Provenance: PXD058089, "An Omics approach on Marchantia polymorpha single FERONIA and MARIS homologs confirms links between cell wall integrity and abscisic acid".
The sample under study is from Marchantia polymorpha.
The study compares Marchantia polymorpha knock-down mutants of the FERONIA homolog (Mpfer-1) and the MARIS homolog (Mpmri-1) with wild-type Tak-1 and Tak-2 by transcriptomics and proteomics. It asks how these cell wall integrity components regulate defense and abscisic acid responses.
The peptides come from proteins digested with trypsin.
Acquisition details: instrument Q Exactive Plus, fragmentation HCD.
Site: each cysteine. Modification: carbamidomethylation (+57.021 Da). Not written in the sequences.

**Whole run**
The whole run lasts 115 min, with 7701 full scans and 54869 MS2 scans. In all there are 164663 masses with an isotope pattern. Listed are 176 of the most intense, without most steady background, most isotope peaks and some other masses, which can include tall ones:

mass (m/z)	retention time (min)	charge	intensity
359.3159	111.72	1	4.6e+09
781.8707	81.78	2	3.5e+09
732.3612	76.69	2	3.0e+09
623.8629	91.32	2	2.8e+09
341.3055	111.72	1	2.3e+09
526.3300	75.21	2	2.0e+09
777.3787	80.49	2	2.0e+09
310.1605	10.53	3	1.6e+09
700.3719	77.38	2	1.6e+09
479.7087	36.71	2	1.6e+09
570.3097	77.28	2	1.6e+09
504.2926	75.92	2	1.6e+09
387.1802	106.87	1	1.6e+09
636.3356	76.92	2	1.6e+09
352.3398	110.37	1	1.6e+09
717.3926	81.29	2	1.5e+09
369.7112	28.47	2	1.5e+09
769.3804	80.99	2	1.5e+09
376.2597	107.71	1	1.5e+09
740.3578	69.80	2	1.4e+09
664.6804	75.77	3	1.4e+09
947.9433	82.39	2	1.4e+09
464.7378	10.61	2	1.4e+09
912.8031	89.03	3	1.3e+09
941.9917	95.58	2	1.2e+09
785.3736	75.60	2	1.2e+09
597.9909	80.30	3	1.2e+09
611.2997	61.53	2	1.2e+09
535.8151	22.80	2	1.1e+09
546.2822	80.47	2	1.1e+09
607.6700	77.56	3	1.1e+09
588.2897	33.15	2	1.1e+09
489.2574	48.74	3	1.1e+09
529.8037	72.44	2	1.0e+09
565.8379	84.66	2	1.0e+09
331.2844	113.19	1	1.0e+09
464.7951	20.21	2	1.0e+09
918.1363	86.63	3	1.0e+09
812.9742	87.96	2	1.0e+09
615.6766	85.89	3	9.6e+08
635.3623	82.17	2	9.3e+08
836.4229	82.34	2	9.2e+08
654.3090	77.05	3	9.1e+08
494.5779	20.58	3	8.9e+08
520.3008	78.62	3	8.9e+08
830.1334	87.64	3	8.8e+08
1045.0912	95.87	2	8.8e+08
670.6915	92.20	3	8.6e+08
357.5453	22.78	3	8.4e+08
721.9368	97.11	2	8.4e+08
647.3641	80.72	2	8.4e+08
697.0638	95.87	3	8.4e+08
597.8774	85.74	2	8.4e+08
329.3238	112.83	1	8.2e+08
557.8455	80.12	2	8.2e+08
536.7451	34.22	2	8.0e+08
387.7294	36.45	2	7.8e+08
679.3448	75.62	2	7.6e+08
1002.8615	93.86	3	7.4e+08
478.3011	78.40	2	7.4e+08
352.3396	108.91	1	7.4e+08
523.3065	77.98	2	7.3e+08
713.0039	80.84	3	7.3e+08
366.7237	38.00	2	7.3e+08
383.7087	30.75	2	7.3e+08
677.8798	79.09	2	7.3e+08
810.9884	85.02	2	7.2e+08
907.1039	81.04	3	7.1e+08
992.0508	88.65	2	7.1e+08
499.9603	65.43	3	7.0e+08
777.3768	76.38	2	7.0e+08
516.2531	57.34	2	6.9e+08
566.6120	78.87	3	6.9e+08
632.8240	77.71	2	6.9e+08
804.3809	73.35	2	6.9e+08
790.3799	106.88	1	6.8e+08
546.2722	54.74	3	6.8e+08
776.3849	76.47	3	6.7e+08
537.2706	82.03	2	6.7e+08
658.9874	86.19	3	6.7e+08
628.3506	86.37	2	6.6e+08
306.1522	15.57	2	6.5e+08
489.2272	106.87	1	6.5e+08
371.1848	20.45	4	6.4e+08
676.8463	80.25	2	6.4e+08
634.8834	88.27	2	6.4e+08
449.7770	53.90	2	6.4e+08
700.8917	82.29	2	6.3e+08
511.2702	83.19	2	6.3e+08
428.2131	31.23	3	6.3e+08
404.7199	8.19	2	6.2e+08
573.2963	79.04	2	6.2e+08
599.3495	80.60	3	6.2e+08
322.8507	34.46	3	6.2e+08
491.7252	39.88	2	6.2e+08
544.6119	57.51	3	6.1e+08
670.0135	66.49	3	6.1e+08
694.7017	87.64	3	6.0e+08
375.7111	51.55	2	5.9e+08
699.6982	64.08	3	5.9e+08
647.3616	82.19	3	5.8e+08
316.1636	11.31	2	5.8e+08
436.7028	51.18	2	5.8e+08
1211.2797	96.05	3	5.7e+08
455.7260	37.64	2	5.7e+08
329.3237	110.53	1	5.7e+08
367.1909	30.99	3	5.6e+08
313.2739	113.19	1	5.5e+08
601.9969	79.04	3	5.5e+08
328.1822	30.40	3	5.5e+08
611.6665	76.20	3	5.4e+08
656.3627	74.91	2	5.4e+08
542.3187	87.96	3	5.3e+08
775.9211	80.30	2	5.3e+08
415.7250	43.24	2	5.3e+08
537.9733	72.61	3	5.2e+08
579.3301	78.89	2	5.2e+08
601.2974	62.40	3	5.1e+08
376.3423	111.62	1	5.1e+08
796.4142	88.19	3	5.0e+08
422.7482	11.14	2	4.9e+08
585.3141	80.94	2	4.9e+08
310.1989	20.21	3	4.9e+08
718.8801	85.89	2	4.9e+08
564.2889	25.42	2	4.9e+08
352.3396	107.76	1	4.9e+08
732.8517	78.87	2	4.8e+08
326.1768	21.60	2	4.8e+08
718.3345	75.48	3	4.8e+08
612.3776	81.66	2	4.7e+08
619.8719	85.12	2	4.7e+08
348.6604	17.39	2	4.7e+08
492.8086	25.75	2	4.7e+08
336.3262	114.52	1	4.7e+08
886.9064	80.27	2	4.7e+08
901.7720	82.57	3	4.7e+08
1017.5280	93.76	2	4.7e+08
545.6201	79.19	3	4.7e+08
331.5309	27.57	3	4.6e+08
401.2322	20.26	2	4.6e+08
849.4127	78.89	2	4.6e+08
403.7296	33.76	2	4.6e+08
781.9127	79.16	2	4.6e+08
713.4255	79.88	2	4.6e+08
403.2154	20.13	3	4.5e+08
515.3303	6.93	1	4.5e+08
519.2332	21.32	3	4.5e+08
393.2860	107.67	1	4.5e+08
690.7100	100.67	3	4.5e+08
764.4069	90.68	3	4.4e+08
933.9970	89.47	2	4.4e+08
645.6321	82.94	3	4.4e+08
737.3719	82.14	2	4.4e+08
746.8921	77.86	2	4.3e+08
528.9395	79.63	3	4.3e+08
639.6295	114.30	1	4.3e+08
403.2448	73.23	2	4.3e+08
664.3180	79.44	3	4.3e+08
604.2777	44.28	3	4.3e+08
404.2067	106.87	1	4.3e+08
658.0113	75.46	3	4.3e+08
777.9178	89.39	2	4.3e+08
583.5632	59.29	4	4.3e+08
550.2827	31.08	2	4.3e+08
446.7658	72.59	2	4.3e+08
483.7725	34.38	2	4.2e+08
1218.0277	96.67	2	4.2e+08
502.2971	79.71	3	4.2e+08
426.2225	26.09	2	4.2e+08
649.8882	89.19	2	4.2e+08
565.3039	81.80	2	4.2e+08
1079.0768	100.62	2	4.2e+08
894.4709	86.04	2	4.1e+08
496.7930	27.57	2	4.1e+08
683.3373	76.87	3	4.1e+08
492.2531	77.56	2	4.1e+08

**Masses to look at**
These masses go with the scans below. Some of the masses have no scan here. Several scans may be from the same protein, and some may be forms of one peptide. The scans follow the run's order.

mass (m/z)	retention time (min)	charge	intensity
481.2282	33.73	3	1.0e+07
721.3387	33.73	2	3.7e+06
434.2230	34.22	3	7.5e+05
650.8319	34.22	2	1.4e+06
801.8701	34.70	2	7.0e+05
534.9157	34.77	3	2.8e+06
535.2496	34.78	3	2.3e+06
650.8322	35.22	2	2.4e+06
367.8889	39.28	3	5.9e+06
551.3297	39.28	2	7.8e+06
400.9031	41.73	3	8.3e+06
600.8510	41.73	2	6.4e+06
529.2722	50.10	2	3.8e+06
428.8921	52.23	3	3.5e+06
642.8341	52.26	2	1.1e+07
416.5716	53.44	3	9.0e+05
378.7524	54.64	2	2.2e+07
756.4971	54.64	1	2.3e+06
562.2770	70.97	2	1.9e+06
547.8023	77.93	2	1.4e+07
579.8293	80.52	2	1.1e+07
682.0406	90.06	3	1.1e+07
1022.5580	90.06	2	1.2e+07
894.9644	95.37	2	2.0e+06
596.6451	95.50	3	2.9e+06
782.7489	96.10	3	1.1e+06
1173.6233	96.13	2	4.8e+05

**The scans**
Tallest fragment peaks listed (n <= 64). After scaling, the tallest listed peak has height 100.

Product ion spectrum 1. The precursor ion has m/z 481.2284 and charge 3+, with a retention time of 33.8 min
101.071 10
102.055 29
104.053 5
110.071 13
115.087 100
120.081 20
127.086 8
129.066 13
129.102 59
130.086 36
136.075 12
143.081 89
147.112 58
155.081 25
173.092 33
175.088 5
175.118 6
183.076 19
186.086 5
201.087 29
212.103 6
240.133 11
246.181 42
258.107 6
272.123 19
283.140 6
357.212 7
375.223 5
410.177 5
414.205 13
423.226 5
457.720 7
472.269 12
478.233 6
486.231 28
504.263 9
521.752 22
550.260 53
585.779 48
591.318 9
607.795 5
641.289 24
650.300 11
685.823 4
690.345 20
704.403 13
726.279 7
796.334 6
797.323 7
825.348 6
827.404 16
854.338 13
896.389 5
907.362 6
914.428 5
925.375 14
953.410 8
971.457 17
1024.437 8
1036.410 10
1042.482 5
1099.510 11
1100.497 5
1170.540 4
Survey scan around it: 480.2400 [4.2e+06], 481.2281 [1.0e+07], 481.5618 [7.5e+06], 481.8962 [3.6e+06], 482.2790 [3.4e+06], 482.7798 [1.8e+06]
ID: AAEAGAGSHWEEVK [99%]
From: Phenylalanine ammonia-lyase (Mp_4g10060, A0AAF6B8B3)
Fragment annotation:
115.09  a2
143.08  b2
129.10  y1-H2O
147.11  y1
550.26  y10^2+
585.78  y11^2+
246.18  y2
130.09  y1-NH3
173.09  internal AE-CO
201.09  internal AE
102.06  immonium E
486.23  y8^2+
641.29  y12-H2O^2+
521.75  y9^2+
690.35  y5
183.08  internal AE-H2O
272.12  b3
971.46  y8
827.40  y6
110.07  immonium H
414.21  y6^2+
129.07  internal AG
1099.51  y10
650.30  y12^2+
101.07  internal AG-CO
504.26  y4
357.21  y3-H2O
457.72  y7^2+
258.11  internal EAG
375.22  y3
1042.48  y9
186.09  internal GAG
914.43  y7
685.82  y13^2+
1170.54  y11

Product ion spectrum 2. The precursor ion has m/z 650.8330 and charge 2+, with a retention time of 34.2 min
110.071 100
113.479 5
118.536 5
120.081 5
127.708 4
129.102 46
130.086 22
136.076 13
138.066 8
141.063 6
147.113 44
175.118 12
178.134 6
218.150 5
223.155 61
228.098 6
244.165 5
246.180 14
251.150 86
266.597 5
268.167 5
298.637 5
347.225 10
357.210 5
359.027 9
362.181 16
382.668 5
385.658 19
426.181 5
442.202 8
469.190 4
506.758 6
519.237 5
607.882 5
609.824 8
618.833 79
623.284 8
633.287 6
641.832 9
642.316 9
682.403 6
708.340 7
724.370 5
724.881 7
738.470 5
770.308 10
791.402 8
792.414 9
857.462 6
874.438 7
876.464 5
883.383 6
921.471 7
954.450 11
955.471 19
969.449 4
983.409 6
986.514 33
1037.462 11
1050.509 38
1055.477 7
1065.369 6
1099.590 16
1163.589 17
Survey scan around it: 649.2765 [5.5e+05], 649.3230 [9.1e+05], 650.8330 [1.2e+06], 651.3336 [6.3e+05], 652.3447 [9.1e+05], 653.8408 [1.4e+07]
ID: HLEENM[Oxidation]LATVK [99%]
From: Phenylalanine ammonia-lyase (Mp_4g10060, A0AAF6B8B3)
Fragment annotation:
110.07  immonium H
251.15  b2
618.83  precursor-CH4SO^2+
223.16  a2
129.10  y1-H2O
147.11  y1
1050.51  y9
986.51  y9-CH4SO
130.09  y1-NH3
385.66  b6^2+
1163.59  y10
1099.59  y10-CH4SO
362.18  b3-H2O
246.18  y2
1037.46  b9-H2O
954.45  b8
347.23  y3
770.31  b6
642.32  precursor-NH3^2+
641.83  precursor-H2O^2+
792.41  y7
623.28  b5
442.20  b7^2+
921.47  y8
1055.48  b9
883.38  b7
519.24  b9-H2O^2+

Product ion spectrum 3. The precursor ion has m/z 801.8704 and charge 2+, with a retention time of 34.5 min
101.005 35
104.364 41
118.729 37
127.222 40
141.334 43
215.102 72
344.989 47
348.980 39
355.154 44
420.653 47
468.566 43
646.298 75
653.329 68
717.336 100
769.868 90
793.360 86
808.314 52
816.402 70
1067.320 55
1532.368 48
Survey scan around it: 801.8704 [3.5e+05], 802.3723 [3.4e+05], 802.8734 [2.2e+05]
ID: VDASNNWVAHNM[Oxidation]TK [90%]
From: Phenylalanine ammonia-lyase (Mp_4g10060, A0AAF6B8B3)
Fragment annotation:
717.34  y6
769.87  precursor-CH4SO^2+
793.36  precursor-NH3^2+
646.30  y5
215.10  b2
816.40  y7

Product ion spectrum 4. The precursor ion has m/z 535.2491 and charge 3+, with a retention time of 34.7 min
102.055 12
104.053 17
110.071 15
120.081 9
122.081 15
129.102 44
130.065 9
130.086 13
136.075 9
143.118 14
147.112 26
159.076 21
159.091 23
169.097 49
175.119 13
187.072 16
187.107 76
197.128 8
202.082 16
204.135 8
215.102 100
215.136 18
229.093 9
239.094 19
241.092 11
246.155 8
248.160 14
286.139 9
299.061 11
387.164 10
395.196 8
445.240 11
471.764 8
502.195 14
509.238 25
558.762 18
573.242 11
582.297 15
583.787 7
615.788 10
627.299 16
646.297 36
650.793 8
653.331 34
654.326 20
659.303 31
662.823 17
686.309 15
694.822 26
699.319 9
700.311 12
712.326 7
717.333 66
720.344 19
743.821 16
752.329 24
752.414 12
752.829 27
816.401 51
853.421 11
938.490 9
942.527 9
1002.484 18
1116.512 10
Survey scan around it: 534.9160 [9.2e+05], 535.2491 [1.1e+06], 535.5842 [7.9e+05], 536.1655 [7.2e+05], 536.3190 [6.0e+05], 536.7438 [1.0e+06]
ID: VDASNNWVAHNM[Oxidation]TK selected as M+1 [99%]
From: Phenylalanine ammonia-lyase (Mp_4g10060, A0AAF6B8B3)
Fragment annotation:
215.10  b2
187.11  a2
717.33  y6
816.40  y7
129.10  y1-H2O
646.30  y5
653.33  y6-CH4SO
659.30  y11^2+
752.83  y13^2+ M+1
694.82  y12^2+
147.11  y1
509.24  y4
752.33  y13^2+
159.09  immonium W
159.08  internal AS
1002.48  y8
558.76  y9^2+
662.82  y12-CH4SO^2+
104.05  immonium M
627.30  y11-CH4SO^2+
202.08  internal SN
743.82  y13-NH3^2+
187.07  internal DA
582.30  y5-CH4SO
110.07  immonium H
686.31  y12-NH3^2+
248.16  y2
130.09  y1-NH3
700.31  y6-NH3
445.24  y4-CH4SO
387.16  internal ASNN
615.79  y10^2+
1116.51  y9
286.14  b3
229.09  internal NN
699.32  y6-H2O
395.20  y3
650.79  y11-NH3^2+
583.79  y10-CH4SO^2+

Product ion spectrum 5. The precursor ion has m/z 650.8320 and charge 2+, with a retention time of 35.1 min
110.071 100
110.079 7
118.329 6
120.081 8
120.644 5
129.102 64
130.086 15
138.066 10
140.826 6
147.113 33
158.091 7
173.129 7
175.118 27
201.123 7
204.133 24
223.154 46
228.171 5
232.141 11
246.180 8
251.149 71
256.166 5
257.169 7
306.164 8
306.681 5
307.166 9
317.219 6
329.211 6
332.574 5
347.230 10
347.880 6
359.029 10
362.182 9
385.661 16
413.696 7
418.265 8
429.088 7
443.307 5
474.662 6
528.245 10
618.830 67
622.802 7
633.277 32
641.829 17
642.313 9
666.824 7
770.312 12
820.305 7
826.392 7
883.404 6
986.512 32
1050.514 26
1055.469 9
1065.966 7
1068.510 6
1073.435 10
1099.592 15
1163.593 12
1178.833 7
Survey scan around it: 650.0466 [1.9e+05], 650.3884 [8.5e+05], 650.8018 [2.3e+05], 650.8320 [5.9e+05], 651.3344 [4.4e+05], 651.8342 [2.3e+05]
Same precursor as scan 2. Recurring here: that scan's b6, b6^2+, b9, y1, y2, y3, y9 and y10.
ID: HLEENM[Oxidation]LATVK [99%]
From: Phenylalanine ammonia-lyase (Mp_4g10060, A0AAF6B8B3)
Fragment annotation:
110.07  immonium H
251.15  b2
618.83  precursor-CH4SO^2+
129.10  y1-H2O
223.15  a2
147.11  y1
986.51  y9-CH4SO
1050.51  y9
641.83  precursor-H2O^2+
385.66  b6^2+
1099.59  y10-CH4SO
130.09  y1-NH3
1163.59  y10
770.31  b6
347.23  y3
528.25  b9^2+
642.31  precursor-NH3^2+
362.18  b3-H2O
1055.47  b9
246.18  y2
418.27  y4
257.17  y5-H2O^2+
201.12  internal TV
173.13  internal TV-CO
883.40  b7
228.17  y2-H2O

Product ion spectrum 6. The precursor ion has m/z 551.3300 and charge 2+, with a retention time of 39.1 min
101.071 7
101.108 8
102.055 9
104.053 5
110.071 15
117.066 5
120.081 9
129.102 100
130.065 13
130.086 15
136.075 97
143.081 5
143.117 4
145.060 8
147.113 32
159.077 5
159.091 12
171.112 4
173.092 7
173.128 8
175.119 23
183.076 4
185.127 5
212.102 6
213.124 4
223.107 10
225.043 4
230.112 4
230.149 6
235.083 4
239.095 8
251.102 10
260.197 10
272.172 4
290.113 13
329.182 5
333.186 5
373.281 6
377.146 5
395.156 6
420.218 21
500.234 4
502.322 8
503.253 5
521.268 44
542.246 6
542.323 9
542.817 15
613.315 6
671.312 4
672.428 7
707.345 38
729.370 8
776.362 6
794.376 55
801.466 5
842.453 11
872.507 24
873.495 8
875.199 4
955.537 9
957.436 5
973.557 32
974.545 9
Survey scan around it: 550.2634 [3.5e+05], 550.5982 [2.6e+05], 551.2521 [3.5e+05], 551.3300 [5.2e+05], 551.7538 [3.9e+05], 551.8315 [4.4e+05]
ID: KTAEAVEILK [99%]
From: Phenylalanine ammonia-lyase (Mp_4g10060, A0AAF6B8B3)
Fragment annotation:
129.10  y1-H2O
147.11  y1
973.56  y9
872.51  y8
542.82  precursor-NH3^2+
130.09  y1-NH3
842.45  b8
260.20  y2
102.06  immonium E
955.54  b9
542.32  precursor-H2O^2+
729.37  b7
502.32  y4
101.11  a1
672.43  y6
230.15  b2
373.28  y3
801.47  y7
213.12  b2-NH3
Probably co-isolated: GSYSWTSSAR [z=2] - b2 145.06, y1 175.12, y3 333.19, b4 395.16, y4 420.22, y5 521.27, y6 707.35, y7 794.38, y8 957.44

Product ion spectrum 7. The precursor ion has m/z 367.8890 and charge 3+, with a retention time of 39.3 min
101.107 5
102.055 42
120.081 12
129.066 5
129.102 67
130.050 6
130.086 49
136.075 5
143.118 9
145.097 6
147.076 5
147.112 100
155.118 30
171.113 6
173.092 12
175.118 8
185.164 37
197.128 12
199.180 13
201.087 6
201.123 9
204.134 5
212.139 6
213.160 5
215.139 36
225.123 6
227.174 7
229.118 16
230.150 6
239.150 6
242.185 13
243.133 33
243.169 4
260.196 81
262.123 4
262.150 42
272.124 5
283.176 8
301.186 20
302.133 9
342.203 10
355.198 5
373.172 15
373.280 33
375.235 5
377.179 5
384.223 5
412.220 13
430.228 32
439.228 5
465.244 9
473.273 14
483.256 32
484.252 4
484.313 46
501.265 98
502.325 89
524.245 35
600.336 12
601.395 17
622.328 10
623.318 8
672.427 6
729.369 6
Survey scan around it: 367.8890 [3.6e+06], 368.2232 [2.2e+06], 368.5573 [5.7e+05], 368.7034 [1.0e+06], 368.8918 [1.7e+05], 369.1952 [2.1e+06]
Same neutral mass as scan 6, at another charge and at about the same time. The peaks in common include scan 6's b2, y1, y2, y3, y4 and y6.
ID: KTAEAVEILK [99%]
From: Phenylalanine ammonia-lyase (Mp_4g10060, A0AAF6B8B3)
Fragment annotation:
147.11  y1
501.27  b5
502.33  y4
260.20  y2
129.10  y1-H2O
130.09  y1-NH3
484.31  y4-H2O
102.06  immonium E
215.14  internal EI-CO
243.13  internal EI
373.28  y3
430.23  b4
483.26  b5-H2O
301.19  b3
601.40  y5
229.12  internal VE
373.17  internal TAEA
473.27  a5
412.22  b4-H2O
242.19  y2-H2O
199.18  internal IL-CO
173.09  internal TA
600.34  b6
342.20  internal VEI
302.13  internal TAE
201.12  internal VE-CO
143.12  internal AV-CO
283.18  b3-H2O
227.17  internal IL
201.09  internal AE
672.43  y6
145.10  internal TA-CO
230.15  b2
225.12  internal EI-H2O
171.11  internal AV
212.14  b2-H2O
101.11  a1
272.12  internal AEA
243.17  y2-NH3

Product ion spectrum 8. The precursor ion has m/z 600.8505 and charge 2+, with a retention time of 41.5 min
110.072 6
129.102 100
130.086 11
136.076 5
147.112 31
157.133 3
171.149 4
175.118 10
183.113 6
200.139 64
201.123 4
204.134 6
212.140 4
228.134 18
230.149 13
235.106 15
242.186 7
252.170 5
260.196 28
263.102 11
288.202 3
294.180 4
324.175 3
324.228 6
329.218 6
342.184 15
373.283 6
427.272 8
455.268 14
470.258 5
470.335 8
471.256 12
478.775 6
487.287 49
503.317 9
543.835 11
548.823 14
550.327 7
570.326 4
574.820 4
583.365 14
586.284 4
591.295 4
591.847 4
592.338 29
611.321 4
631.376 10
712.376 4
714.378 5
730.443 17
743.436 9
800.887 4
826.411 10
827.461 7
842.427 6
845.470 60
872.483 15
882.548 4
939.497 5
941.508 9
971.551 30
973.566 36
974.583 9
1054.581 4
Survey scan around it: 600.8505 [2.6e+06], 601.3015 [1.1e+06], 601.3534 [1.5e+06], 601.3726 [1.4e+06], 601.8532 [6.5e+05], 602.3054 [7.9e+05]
ID: NLKDVQSGVLK [99%]
From: UBA domain-containing protein (Mp_4g20960, A0AAF6BC59)
Fragment annotation:
129.10  y1-H2O
200.14  a2
845.47  y8
487.29  y9^2+
973.57  y9
147.11  y1
592.34  precursor-NH3^2+
260.20  y2
228.13  b2
730.44  y7
471.26  b4
130.09  y1-NH3
631.38  y6
941.51  b9
503.32  y5
827.46  y8-H2O
242.19  y2-H2O
478.78  y9-NH3^2+
842.43  b8
1054.58  b10
591.85  precursor-H2O^2+
570.33  b5

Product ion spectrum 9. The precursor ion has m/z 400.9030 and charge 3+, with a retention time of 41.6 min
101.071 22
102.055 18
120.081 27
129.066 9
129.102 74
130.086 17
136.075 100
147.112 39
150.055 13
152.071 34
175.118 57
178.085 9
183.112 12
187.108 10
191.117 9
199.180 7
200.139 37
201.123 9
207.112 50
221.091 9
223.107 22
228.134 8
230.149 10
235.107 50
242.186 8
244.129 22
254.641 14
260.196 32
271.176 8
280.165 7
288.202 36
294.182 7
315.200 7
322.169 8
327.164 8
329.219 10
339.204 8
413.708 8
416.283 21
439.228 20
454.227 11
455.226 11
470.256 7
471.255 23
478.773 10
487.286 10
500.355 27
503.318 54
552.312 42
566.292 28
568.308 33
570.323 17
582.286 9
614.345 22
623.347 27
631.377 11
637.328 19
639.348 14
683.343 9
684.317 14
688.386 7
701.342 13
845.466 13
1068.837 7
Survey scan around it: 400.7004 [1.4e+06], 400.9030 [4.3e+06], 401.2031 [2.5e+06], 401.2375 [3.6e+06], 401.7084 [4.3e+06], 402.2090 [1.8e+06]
The same neutral mass as scan 8, in a different charge state and at about the same time. Shared peaks include scan 8's b4, b5, y1, y2, y5, y6, y8 and y9^2+.
ID: NLKDVQSGVLK [99%]
From: UBA domain-containing protein (Mp_4g20960, A0AAF6BC59)
Fragment annotation:
129.10  y1-H2O
503.32  y5
552.31  b5-H2O
147.11  y1
200.14  a2
260.20  y2
471.26  b4
101.07  immonium Q
244.13  internal SGV
614.35  y6-NH3
416.28  y4
130.09  y1-NH3
570.32  b5
845.47  y8
631.38  y6
454.23  b4-NH3
487.29  y9^2+
478.77  y9-NH3^2+
339.20  b3-NH3
228.13  b2
242.19  y2-H2O

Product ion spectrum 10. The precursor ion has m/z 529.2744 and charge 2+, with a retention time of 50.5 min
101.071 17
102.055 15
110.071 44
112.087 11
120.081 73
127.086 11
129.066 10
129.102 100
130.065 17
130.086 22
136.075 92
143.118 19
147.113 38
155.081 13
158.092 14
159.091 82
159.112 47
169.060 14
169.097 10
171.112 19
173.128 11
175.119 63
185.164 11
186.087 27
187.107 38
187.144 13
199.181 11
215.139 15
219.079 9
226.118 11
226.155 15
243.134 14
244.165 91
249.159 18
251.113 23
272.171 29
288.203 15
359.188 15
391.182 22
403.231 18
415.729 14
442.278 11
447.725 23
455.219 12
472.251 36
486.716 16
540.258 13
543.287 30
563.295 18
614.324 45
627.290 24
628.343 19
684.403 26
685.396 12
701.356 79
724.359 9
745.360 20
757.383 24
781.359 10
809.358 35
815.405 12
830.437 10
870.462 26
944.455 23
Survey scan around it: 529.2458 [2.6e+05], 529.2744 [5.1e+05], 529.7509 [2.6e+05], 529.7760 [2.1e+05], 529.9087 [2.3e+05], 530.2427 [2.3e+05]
ID: LGWSAAPAER [99%]
From: serine O-acetyltransferase (Mp_5g23610, A0AAF6BLJ0)
Fragment annotation:
159.09  immonium W
701.36  y7
175.12  y1
614.32  y6
472.25  y4
543.29  y5
944.46  y9
171.11  b2
143.12  a2
102.06  immonium E
158.09  y1-NH3
455.22  y4-NH3
112.09  immonium R-NH3

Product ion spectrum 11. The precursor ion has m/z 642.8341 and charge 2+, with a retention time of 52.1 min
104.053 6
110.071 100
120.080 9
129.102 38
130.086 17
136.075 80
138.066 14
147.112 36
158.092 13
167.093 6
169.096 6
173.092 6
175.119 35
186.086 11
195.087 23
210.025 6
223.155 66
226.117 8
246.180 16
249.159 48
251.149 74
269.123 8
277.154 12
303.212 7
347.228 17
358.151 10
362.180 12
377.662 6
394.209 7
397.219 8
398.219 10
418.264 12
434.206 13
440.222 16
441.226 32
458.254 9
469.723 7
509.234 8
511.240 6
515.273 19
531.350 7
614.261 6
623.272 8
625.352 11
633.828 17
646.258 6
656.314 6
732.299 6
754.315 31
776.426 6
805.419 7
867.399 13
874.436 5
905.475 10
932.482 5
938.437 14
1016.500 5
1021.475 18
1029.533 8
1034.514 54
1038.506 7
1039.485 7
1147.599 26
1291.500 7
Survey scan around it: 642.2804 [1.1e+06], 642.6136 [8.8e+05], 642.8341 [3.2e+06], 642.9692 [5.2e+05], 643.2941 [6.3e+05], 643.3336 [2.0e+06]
Relative to scan 5, this peptide measures about 16.00 Da lighter. Recurring here: scan 5's b2, y1, y2, y3 and y4. Shifted by that mass, divided by the ion's charge: that scan's b6 to 754.32, b6^2+ to 377.66, b7 to 867.40, b9 to 1039.49, y9 to 1034.51.
ID: HLEENMLATVK [99%]
From: Phenylalanine ammonia-lyase (Mp_4g10060, A0AAF6B8B3)
Fragment annotation:
110.07  immonium H
251.15  b2
223.16  a2
1034.51  y9
129.10  y1-H2O
147.11  y1
754.32  b6
1147.60  y10
1021.48  b9-H2O
633.83  precursor-H2O^2+
347.23  y3
130.09  y1-NH3
246.18  y2
938.44  b8
434.21  b7^2+
867.40  b7
362.18  b3-H2O
418.26  y4
905.48  y8
623.27  b5
509.23  b4
1039.49  b9
469.72  b8^2+
531.35  y5
173.09  internal AT
377.66  b6^2+
104.05  immonium M
511.24  b9-H2O^2+
776.43  y7
1016.50  y9-H2O

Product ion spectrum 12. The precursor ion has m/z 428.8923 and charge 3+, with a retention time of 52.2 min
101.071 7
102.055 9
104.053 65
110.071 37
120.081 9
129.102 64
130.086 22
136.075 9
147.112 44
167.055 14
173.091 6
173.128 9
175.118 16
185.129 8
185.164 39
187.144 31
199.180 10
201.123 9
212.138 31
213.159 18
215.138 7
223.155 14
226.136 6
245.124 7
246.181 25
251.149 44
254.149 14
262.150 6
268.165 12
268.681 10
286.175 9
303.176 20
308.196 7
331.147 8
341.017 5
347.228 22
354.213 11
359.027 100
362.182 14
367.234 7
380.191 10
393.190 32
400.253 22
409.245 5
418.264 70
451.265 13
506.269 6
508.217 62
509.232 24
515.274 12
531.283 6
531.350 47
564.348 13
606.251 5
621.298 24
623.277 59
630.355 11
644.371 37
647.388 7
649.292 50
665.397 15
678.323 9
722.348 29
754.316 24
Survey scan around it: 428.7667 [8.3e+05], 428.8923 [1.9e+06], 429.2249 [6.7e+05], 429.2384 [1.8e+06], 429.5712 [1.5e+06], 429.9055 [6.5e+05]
Same neutral mass as scan 11, at another charge and at about the same time. Shared peaks include scan 11's b4, b5, b6, y1, y2, y3, y4 and y5.
ID: HLEENMLATVK [99%]
From: Phenylalanine ammonia-lyase (Mp_4g10060, A0AAF6B8B3)
Fragment annotation:
418.26  y4
104.05  immonium M
129.10  y1-H2O
623.28  b5
531.35  y5
147.11  y1
251.15  b2
110.07  immonium H
246.18  y2
509.23  b4
754.32  b6
130.09  y1-NH3
347.23  y3
400.25  y4-H2O
223.16  a2
362.18  b3-H2O
268.17  internal LAT-H2O
380.19  b3
102.06  immonium E
201.12  y4-NH3^2+
286.18  internal LAT
185.13  internal LA
173.09  internal AT
606.25  b5-NH3
Probably co-isolated: AGKPPITIDMSR [z=3] - y1 175.12, y2 262.15, b4 354.21, y3 393.19, b5 451.27, y4 508.22, b6 564.35, y5 621.30, b7 665.40, y6 722.35

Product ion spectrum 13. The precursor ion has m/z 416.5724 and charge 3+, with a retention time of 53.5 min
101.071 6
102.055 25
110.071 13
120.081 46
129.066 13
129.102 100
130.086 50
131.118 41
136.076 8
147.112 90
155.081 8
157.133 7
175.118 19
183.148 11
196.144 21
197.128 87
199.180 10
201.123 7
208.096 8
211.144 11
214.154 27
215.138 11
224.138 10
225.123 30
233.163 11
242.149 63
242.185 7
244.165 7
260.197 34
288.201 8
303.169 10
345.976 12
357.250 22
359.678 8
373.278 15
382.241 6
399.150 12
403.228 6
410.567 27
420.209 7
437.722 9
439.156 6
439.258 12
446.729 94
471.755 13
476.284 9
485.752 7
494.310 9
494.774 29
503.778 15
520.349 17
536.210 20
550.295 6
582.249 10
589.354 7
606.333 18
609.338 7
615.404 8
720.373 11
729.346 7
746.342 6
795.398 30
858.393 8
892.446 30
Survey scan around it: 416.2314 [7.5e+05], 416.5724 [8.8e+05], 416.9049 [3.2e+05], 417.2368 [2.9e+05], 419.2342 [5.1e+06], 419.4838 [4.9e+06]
ID: QLENDKFILK [99%]
From: Vacuolar membrane protease (AXG93_3911s1620, A0A176W360)
Fragment annotation:
129.10  y1-H2O
147.11  y1
242.15  b2
130.09  y1-NH3
120.08  immonium F
260.20  y2
225.12  b2-NH3
494.77  y8-H2O^2+
410.57  precursor-H2O^3+
214.15  a2
102.06  immonium E
520.35  y4
373.28  y3
503.78  y8^2+
439.26  y7^2+
224.14  b2-H2O
582.25  b5-H2O
858.39  b7-NH3
242.19  y2-H2O
485.75  b8-H2O^2+
101.07  a1
382.24  y6^2+

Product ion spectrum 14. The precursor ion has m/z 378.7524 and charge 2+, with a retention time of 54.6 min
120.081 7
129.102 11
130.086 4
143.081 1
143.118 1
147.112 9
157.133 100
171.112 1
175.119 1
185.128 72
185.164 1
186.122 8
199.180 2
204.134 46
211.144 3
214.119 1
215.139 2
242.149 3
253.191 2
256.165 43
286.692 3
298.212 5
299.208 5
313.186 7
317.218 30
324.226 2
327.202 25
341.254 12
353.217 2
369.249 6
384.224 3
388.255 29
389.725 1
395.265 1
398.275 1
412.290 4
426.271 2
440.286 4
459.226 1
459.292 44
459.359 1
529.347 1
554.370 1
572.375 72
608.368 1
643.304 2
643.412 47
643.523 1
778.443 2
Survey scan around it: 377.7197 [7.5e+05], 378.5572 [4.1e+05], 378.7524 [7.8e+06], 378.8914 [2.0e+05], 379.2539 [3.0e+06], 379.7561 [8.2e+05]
ID: LALAAIGK [99%]
From: Phenylalanine ammonia-lyase (Mp_4g10060, A0AAF6B8B3)
Fragment annotation:
157.13  a2
572.38  y6
185.13  b2
643.41  y7
204.13  y2
459.29  y5
256.17  internal ALA
317.22  y3
388.26  y4
327.20  internal ALAA
341.25  a4
129.10  y1-H2O
147.11  y1
186.12  y2-H2O
313.19  internal AAIG
369.25  b4
298.21  b3
299.21  y3-H2O
412.29  a5
440.29  b5
130.09  y1-NH3
286.69  y6^2+
242.15  internal AIG
143.08  internal AA
143.12  internal IG-CO
171.11  internal IG

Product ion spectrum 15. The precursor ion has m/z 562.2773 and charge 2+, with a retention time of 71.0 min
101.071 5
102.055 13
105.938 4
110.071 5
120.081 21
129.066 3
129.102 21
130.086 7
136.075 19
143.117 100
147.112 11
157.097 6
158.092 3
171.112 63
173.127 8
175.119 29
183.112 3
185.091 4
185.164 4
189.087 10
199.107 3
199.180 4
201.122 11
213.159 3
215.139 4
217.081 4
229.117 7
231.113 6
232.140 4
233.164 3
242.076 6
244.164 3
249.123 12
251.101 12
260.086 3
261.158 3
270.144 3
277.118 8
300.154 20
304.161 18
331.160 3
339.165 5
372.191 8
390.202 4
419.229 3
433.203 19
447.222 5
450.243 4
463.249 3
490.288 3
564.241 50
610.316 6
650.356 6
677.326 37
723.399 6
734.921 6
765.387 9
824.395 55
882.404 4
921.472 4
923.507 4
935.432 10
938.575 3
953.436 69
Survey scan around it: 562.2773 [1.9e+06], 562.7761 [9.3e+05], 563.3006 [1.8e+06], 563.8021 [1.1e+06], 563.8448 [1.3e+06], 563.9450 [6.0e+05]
ID: AVEFLMEER [99%]
From: UBA domain-containing protein (Mp_4g20960, A0AAF6BC59)
Fragment annotation:
143.12  a2
953.44  y7
171.11  b2
824.40  y6
564.24  y4
677.33  y5
175.12  y1
120.08  immonium F
300.15  b3
433.20  y3
304.16  y2
102.06  immonium E
249.12  internal EF-CO
201.12  internal VE-CO
935.43  y7-H2O
372.19  internal EFL-H2O
277.12  internal EF
229.12  internal VE
447.22  b4
339.17  y5^2+
390.20  internal EFL
158.09  y1-NH3
419.23  a4
261.16  internal FL
233.16  internal FL-CO

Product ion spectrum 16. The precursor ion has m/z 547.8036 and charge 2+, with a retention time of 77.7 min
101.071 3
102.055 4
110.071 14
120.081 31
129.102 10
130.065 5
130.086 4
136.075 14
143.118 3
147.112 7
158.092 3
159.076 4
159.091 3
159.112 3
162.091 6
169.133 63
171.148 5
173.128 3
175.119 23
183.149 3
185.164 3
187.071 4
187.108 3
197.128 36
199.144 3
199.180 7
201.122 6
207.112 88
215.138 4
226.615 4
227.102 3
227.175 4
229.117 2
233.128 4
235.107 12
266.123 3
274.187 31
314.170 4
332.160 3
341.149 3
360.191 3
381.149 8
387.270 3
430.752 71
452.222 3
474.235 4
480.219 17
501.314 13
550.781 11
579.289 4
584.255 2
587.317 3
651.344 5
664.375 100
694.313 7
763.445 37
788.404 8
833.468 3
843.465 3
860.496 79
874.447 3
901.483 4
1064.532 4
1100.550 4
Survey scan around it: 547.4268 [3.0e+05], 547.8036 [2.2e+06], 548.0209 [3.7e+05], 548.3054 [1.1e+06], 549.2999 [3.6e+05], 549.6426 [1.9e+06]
ID: SFPVYNLVR [99%]
From: Phenylalanine ammonia-lyase (Mp_4g10060, A0AAF6B8B3)
Fragment annotation:
664.38  y5
207.11  a2
860.50  y7
430.75  y7^2+
169.13  internal PV-CO
763.45  y6
197.13  internal PV
274.19  y2
120.08  immonium F
175.12  y1
136.08  immonium Y
501.31  y4
235.11  b2
474.24  internal PVYN
332.16  b3
587.32  internal PVYNL
360.19  internal PVY
387.27  y3
843.47  y7-NH3
158.09  y1-NH3

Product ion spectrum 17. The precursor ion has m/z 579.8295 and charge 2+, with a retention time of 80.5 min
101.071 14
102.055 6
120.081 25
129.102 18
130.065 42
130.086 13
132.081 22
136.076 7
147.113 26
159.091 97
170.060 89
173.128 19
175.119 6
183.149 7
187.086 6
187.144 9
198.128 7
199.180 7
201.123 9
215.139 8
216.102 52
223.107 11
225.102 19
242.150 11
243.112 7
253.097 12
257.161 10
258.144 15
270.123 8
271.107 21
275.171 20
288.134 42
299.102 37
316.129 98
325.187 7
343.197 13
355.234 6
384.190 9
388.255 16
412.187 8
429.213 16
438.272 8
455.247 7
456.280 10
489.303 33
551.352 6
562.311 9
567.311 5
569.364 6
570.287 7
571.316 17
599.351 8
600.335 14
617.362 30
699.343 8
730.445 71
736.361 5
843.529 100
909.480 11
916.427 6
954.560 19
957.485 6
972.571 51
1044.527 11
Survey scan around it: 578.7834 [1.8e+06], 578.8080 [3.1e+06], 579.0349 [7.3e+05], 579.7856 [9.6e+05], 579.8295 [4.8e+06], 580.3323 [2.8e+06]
ID: WEILQTLQK [99%]
From: Phenylalanine ammonia-lyase (Mp_4g10060, A0AAF6B8B3)
Fragment annotation:
843.53  y7
316.13  b2
159.09  immonium W
730.45  y6
972.57  y8
288.13  a2
489.30  y4
617.36  y5
147.11  y1
275.17  y2
954.56  y8-H2O
129.10  y1-H2O
571.32  precursor-NH3^2+
429.21  b3
388.26  y3
258.14  y2-NH3
600.34  y5-NH3
101.07  immonium Q
130.09  y1-NH3
343.20  internal LQT
242.15  internal LQ
456.28  internal ILQT
257.16  y2-H2O
187.14  internal TL-CO
599.35  y5-H2O
215.14  internal TL
325.19  internal LQT-H2O
102.06  immonium E
355.23  internal ILQ

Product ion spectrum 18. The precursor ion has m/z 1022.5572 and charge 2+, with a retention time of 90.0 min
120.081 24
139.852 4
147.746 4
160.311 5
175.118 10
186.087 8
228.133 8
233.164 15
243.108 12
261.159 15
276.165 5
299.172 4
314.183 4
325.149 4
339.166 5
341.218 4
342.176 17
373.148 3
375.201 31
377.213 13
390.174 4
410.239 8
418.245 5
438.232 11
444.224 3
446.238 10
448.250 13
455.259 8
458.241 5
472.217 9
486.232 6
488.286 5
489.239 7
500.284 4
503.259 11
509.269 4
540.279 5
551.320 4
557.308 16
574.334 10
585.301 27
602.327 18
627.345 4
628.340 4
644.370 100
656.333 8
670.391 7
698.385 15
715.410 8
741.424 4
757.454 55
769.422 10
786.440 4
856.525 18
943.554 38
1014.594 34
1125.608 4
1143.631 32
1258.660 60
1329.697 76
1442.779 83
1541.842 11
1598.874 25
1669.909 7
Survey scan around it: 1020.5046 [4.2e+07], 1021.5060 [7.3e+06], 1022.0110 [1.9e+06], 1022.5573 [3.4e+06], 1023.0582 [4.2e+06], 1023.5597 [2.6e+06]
ID: FLNAGVLADEASVLPVATTR [99%]
From: Phenylalanine ammonia-lyase (Mp_4g10060, A0AAF6B8B3)
Fragment annotation:
644.37  y6
1442.78  y14
1329.70  y13
1258.66  y12
757.45  y7
943.55  y9
1014.59  y10
1143.63  y11
375.20  b3
585.30  b6-NH3
1598.87  y16
120.08  immonium F
602.33  b6
856.53  y8
342.18  internal NAGV
698.39  b7-NH3
261.16  b2
233.16  a2
448.25  y4
377.21  y3
243.11  internal NAG
1541.84  y15
503.26  b5
446.24  b4
574.33  a6
175.12  y1
769.42  b8-NH3
228.13  internal LN
715.41  b7
186.09  internal NA
1669.91  y17
486.23  b5-NH3
276.17  y2
418.25  a4
299.17  internal LNA
341.22  internal AGVL
786.44  b8
627.35  y6-NH3

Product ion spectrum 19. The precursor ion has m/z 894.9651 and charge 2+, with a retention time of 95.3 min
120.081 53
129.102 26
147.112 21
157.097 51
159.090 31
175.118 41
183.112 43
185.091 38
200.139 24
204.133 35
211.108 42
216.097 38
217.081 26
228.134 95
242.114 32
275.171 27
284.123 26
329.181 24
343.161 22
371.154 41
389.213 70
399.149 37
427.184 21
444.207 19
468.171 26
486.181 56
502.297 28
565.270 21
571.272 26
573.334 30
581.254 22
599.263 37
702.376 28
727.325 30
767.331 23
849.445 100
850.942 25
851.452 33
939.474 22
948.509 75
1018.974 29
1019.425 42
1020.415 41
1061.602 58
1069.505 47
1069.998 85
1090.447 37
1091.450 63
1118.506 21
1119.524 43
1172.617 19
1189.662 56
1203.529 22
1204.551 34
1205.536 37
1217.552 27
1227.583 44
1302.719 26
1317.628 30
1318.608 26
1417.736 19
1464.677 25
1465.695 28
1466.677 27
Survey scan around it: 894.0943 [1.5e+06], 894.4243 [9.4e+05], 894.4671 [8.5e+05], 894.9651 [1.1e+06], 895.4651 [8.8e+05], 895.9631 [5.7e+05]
ID: SPGEDIQLVFEAINAGK selected as M+1 [99%]
From: Phenylalanine ammonia-lyase (Mp_4g10060, A0AAF6B8B3)
Fragment annotation:
849.45  y8
228.13  internal IN
948.51  y9
389.21  y4
1061.60  y10
1189.66  y11
486.18  b5
120.08  immonium F
157.10  a2
371.15  b4
185.09  b2
599.26  b6
399.15  internal PGED
204.13  y2
242.11  b3
573.33  y6
727.33  b7
502.30  y5
702.38  y7
275.17  y3
129.10  y1-H2O
284.12  internal PGE
468.17  b5-H2O
571.27  a6
850.94  y16^2+
200.14  internal IN-CO
581.25  b6-H2O
939.47  b9
343.16  a4
147.11  y1
1172.62  y11-NH3

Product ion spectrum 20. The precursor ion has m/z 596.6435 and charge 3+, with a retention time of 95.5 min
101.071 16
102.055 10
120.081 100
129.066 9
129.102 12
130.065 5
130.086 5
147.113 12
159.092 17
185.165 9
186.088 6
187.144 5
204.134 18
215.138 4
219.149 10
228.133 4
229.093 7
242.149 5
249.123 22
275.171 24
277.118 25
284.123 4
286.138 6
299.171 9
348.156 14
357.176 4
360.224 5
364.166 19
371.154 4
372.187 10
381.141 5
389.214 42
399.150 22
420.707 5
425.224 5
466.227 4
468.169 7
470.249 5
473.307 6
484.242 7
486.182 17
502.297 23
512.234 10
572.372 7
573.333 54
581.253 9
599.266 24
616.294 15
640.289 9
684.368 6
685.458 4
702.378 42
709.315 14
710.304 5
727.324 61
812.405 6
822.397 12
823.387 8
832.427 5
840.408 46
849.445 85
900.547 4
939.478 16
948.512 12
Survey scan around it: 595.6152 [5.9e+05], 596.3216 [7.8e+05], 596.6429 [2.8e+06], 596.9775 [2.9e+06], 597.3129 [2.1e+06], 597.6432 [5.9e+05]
ID: SPGEDIQLVFEAINAGK [99%]
From: Phenylalanine ammonia-lyase (Mp_4g10060, A0AAF6B8B3)
Fragment annotation:
120.08  immonium F
849.45  y8
727.32  b7
573.33  y6
840.41  b8
702.38  y7
389.21  y4
277.12  internal FE
275.17  y3
599.27  b6
502.30  y5
399.15  internal PGED
249.12  internal FE-CO
204.13  y2
486.18  b5
939.48  b9
101.07  immonium Q
348.16  internal FEA
709.32  b7-H2O
129.10  y1-H2O
948.51  y9
147.11  y1
822.40  b8-H2O
512.23  internal PGEDI
102.06  immonium E
372.19  y4-NH3
299.17  internal AIN
640.29  internal PGEDIQ
129.07  internal AG
581.25  b6-H2O
823.39  b8-NH3
468.17  b5-H2O
684.37  y7-H2O
186.09  internal NA
242.15  internal IQ
710.30  b7-NH3
425.22  y8^2+
832.43  y8-NH3
130.09  y1-NH3
371.15  b4
357.18  internal DIQ
228.13  internal IN
284.12  internal PGE

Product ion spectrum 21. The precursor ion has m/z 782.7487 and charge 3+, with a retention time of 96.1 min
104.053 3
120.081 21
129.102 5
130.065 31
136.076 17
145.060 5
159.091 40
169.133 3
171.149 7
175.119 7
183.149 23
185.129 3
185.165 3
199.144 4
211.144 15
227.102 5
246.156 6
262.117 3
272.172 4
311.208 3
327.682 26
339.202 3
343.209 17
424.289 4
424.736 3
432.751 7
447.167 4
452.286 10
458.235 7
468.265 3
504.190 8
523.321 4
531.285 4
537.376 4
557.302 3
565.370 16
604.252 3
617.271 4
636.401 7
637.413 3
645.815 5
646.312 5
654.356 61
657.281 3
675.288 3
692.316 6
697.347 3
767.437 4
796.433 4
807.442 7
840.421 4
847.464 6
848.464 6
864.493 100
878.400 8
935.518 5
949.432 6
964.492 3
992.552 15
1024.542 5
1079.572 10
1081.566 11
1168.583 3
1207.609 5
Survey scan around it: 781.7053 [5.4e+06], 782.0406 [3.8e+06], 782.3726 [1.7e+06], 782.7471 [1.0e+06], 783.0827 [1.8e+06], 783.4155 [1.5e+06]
ID: LAGPLLACLDGWSGAPLPVDAPR [99%]
From: Phenylalanine ammonia-lyase (Mp_4g10060, A0AAF6B8B3)
Fragment annotation:
864.49  y8
654.36  y6
159.09  immonium W
327.68  y6^2+
183.15  internal PL-CO
343.21  y3
565.37  b6
992.55  y10
211.14  internal PL
1081.57  b11
1079.57  y11
452.29  b5
432.75  y8^2+
175.12  y1
636.40  b7
458.24  y4
848.46  y8-NH3 M+1
847.46  y8-NH3
1024.54  b10
935.52  y9
145.06  internal SG
424.29  a5
531.29  y11-H2O^2+
272.17  y2
767.44  y7
796.43  b8
537.38  a6
339.20  b4
468.27  y9^2+
185.13  b2
557.30  y5
311.21  a4

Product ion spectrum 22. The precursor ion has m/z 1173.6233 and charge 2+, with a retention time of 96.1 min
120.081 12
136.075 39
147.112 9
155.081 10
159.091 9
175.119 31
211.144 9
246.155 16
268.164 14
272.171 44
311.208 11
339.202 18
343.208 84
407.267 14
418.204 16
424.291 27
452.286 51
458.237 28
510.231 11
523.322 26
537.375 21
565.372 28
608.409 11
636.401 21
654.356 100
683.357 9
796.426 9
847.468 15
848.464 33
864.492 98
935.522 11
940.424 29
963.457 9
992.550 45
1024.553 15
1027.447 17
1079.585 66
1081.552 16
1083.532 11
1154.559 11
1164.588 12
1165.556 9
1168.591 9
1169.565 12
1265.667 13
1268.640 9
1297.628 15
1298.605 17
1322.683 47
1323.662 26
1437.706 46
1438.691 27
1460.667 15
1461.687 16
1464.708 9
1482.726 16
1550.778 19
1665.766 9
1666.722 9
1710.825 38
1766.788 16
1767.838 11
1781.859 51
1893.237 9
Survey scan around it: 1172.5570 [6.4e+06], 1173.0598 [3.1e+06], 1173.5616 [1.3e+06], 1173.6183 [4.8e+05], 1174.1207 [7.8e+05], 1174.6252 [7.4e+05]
Same neutral mass as scan 21, in a different charge state and at about the same time. The peaks in common include scan 21's y2, y3, y4, y6, y8, y9, y10 and y11.
ID: LAGPLLACLDGWSGAPLPVDAPR [99%]
From: Phenylalanine ammonia-lyase (Mp_4g10060, A0AAF6B8B3)
Fragment annotation:
654.36  y6
864.49  y8
343.21  y3
1079.59  y11
452.29  b5
1781.86  y17
1322.68  y13
1437.71  y14
992.55  y10
272.17  y2
1710.83  y16
175.12  y1
458.24  y4
565.37  b6
424.29  a5
537.38  a6
636.40  b7
1550.78  y15
339.20  b4
1482.73  b15
847.47  y8-NH3
1024.55  b10
268.16  internal GPL
407.27  internal PLPV
1265.67  y12
311.21  a4
608.41  a7
935.52  y9
155.08  internal GP
159.09  immonium W
211.14  internal PL
1464.71  b15-H2O
796.43  b8

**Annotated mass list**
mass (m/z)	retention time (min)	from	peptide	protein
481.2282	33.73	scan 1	AAEAGAGSHWEEVK	Phenylalanine ammonia-lyase (A0AAF6B8B3)
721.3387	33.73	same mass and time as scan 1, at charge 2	AAEAGAGSHWEEVK	Phenylalanine ammonia-lyase (A0AAF6B8B3)
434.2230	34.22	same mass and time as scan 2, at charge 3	HLEENM[Oxidation]LATVK	Phenylalanine ammonia-lyase (A0AAF6B8B3)
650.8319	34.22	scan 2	HLEENM[Oxidation]LATVK	Phenylalanine ammonia-lyase (A0AAF6B8B3)
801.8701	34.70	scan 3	VDASNNWVAHNM[Oxidation]TK	Phenylalanine ammonia-lyase (A0AAF6B8B3)
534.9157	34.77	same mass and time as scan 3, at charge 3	VDASNNWVAHNM[Oxidation]TK	Phenylalanine ammonia-lyase (A0AAF6B8B3)
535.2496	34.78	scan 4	VDASNNWVAHNM[Oxidation]TK selected as M+1	Phenylalanine ammonia-lyase (A0AAF6B8B3)
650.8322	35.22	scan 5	HLEENM[Oxidation]LATVK	Phenylalanine ammonia-lyase (A0AAF6B8B3)
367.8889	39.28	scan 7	KTAEAVEILK	Phenylalanine ammonia-lyase (A0AAF6B8B3)
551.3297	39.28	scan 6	KTAEAVEILK	Phenylalanine ammonia-lyase (A0AAF6B8B3)
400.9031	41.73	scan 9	NLKDVQSGVLK	UBA domain-containing protein (A0AAF6BC59)
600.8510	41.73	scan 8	NLKDVQSGVLK	UBA domain-containing protein (A0AAF6BC59)
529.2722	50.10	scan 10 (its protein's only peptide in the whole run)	LGWSAAPAER	serine O-acetyltransferase (A0AAF6BLJ0) (rests on one peptide)
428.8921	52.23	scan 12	HLEENMLATVK	Phenylalanine ammonia-lyase (A0AAF6B8B3)
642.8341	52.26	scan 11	HLEENMLATVK	Phenylalanine ammonia-lyase (A0AAF6B8B3)
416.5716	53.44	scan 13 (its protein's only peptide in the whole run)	QLENDKFILK	Vacuolar membrane protease (A0A176W360) (rests on one peptide)
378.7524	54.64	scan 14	LALAAIGK	Phenylalanine ammonia-lyase (A0AAF6B8B3)
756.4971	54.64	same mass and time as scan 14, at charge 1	LALAAIGK	Phenylalanine ammonia-lyase (A0AAF6B8B3)
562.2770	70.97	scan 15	AVEFLMEER	UBA domain-containing protein (A0AAF6BC59)
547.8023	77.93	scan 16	SFPVYNLVR	Phenylalanine ammonia-lyase (A0AAF6B8B3)
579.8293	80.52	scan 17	WEILQTLQK	Phenylalanine ammonia-lyase (A0AAF6B8B3)
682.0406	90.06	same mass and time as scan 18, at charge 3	FLNAGVLADEASVLPVATTR	Phenylalanine ammonia-lyase (A0AAF6B8B3)
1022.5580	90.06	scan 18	FLNAGVLADEASVLPVATTR	Phenylalanine ammonia-lyase (A0AAF6B8B3)
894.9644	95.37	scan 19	SPGEDIQLVFEAINAGK selected as M+1	Phenylalanine ammonia-lyase (A0AAF6B8B3)
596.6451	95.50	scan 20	SPGEDIQLVFEAINAGK	Phenylalanine ammonia-lyase (A0AAF6B8B3)
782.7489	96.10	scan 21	LAGPLLACLDGWSGAPLPVDAPR	Phenylalanine ammonia-lyase (A0AAF6B8B3)
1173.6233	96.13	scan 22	LAGPLLACLDGWSGAPLPVDAPR	Phenylalanine ammonia-lyase (A0AAF6B8B3)

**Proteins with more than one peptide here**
- Scans 1, 2, 3, 4, 5, 6, 7, 11, 12, 14, 16, 17, 18, 19, 20, 21 and 22: 10 peptides of Phenylalanine ammonia-lyase (Mp_4g10060, A0AAF6B8B3). These scans cover residues 49-62, 108-121, 153-172, 191-199, 428-435, 514-523, 541-551, 669-677 and 691-730 of its 731 residues.
- Scans 8, 9 and 15: 2 peptides of UBA domain-containing protein (Mp_4g20960, A0AAF6BC59). These scans cover residues 63-73 and 327-335 of its 562 residues.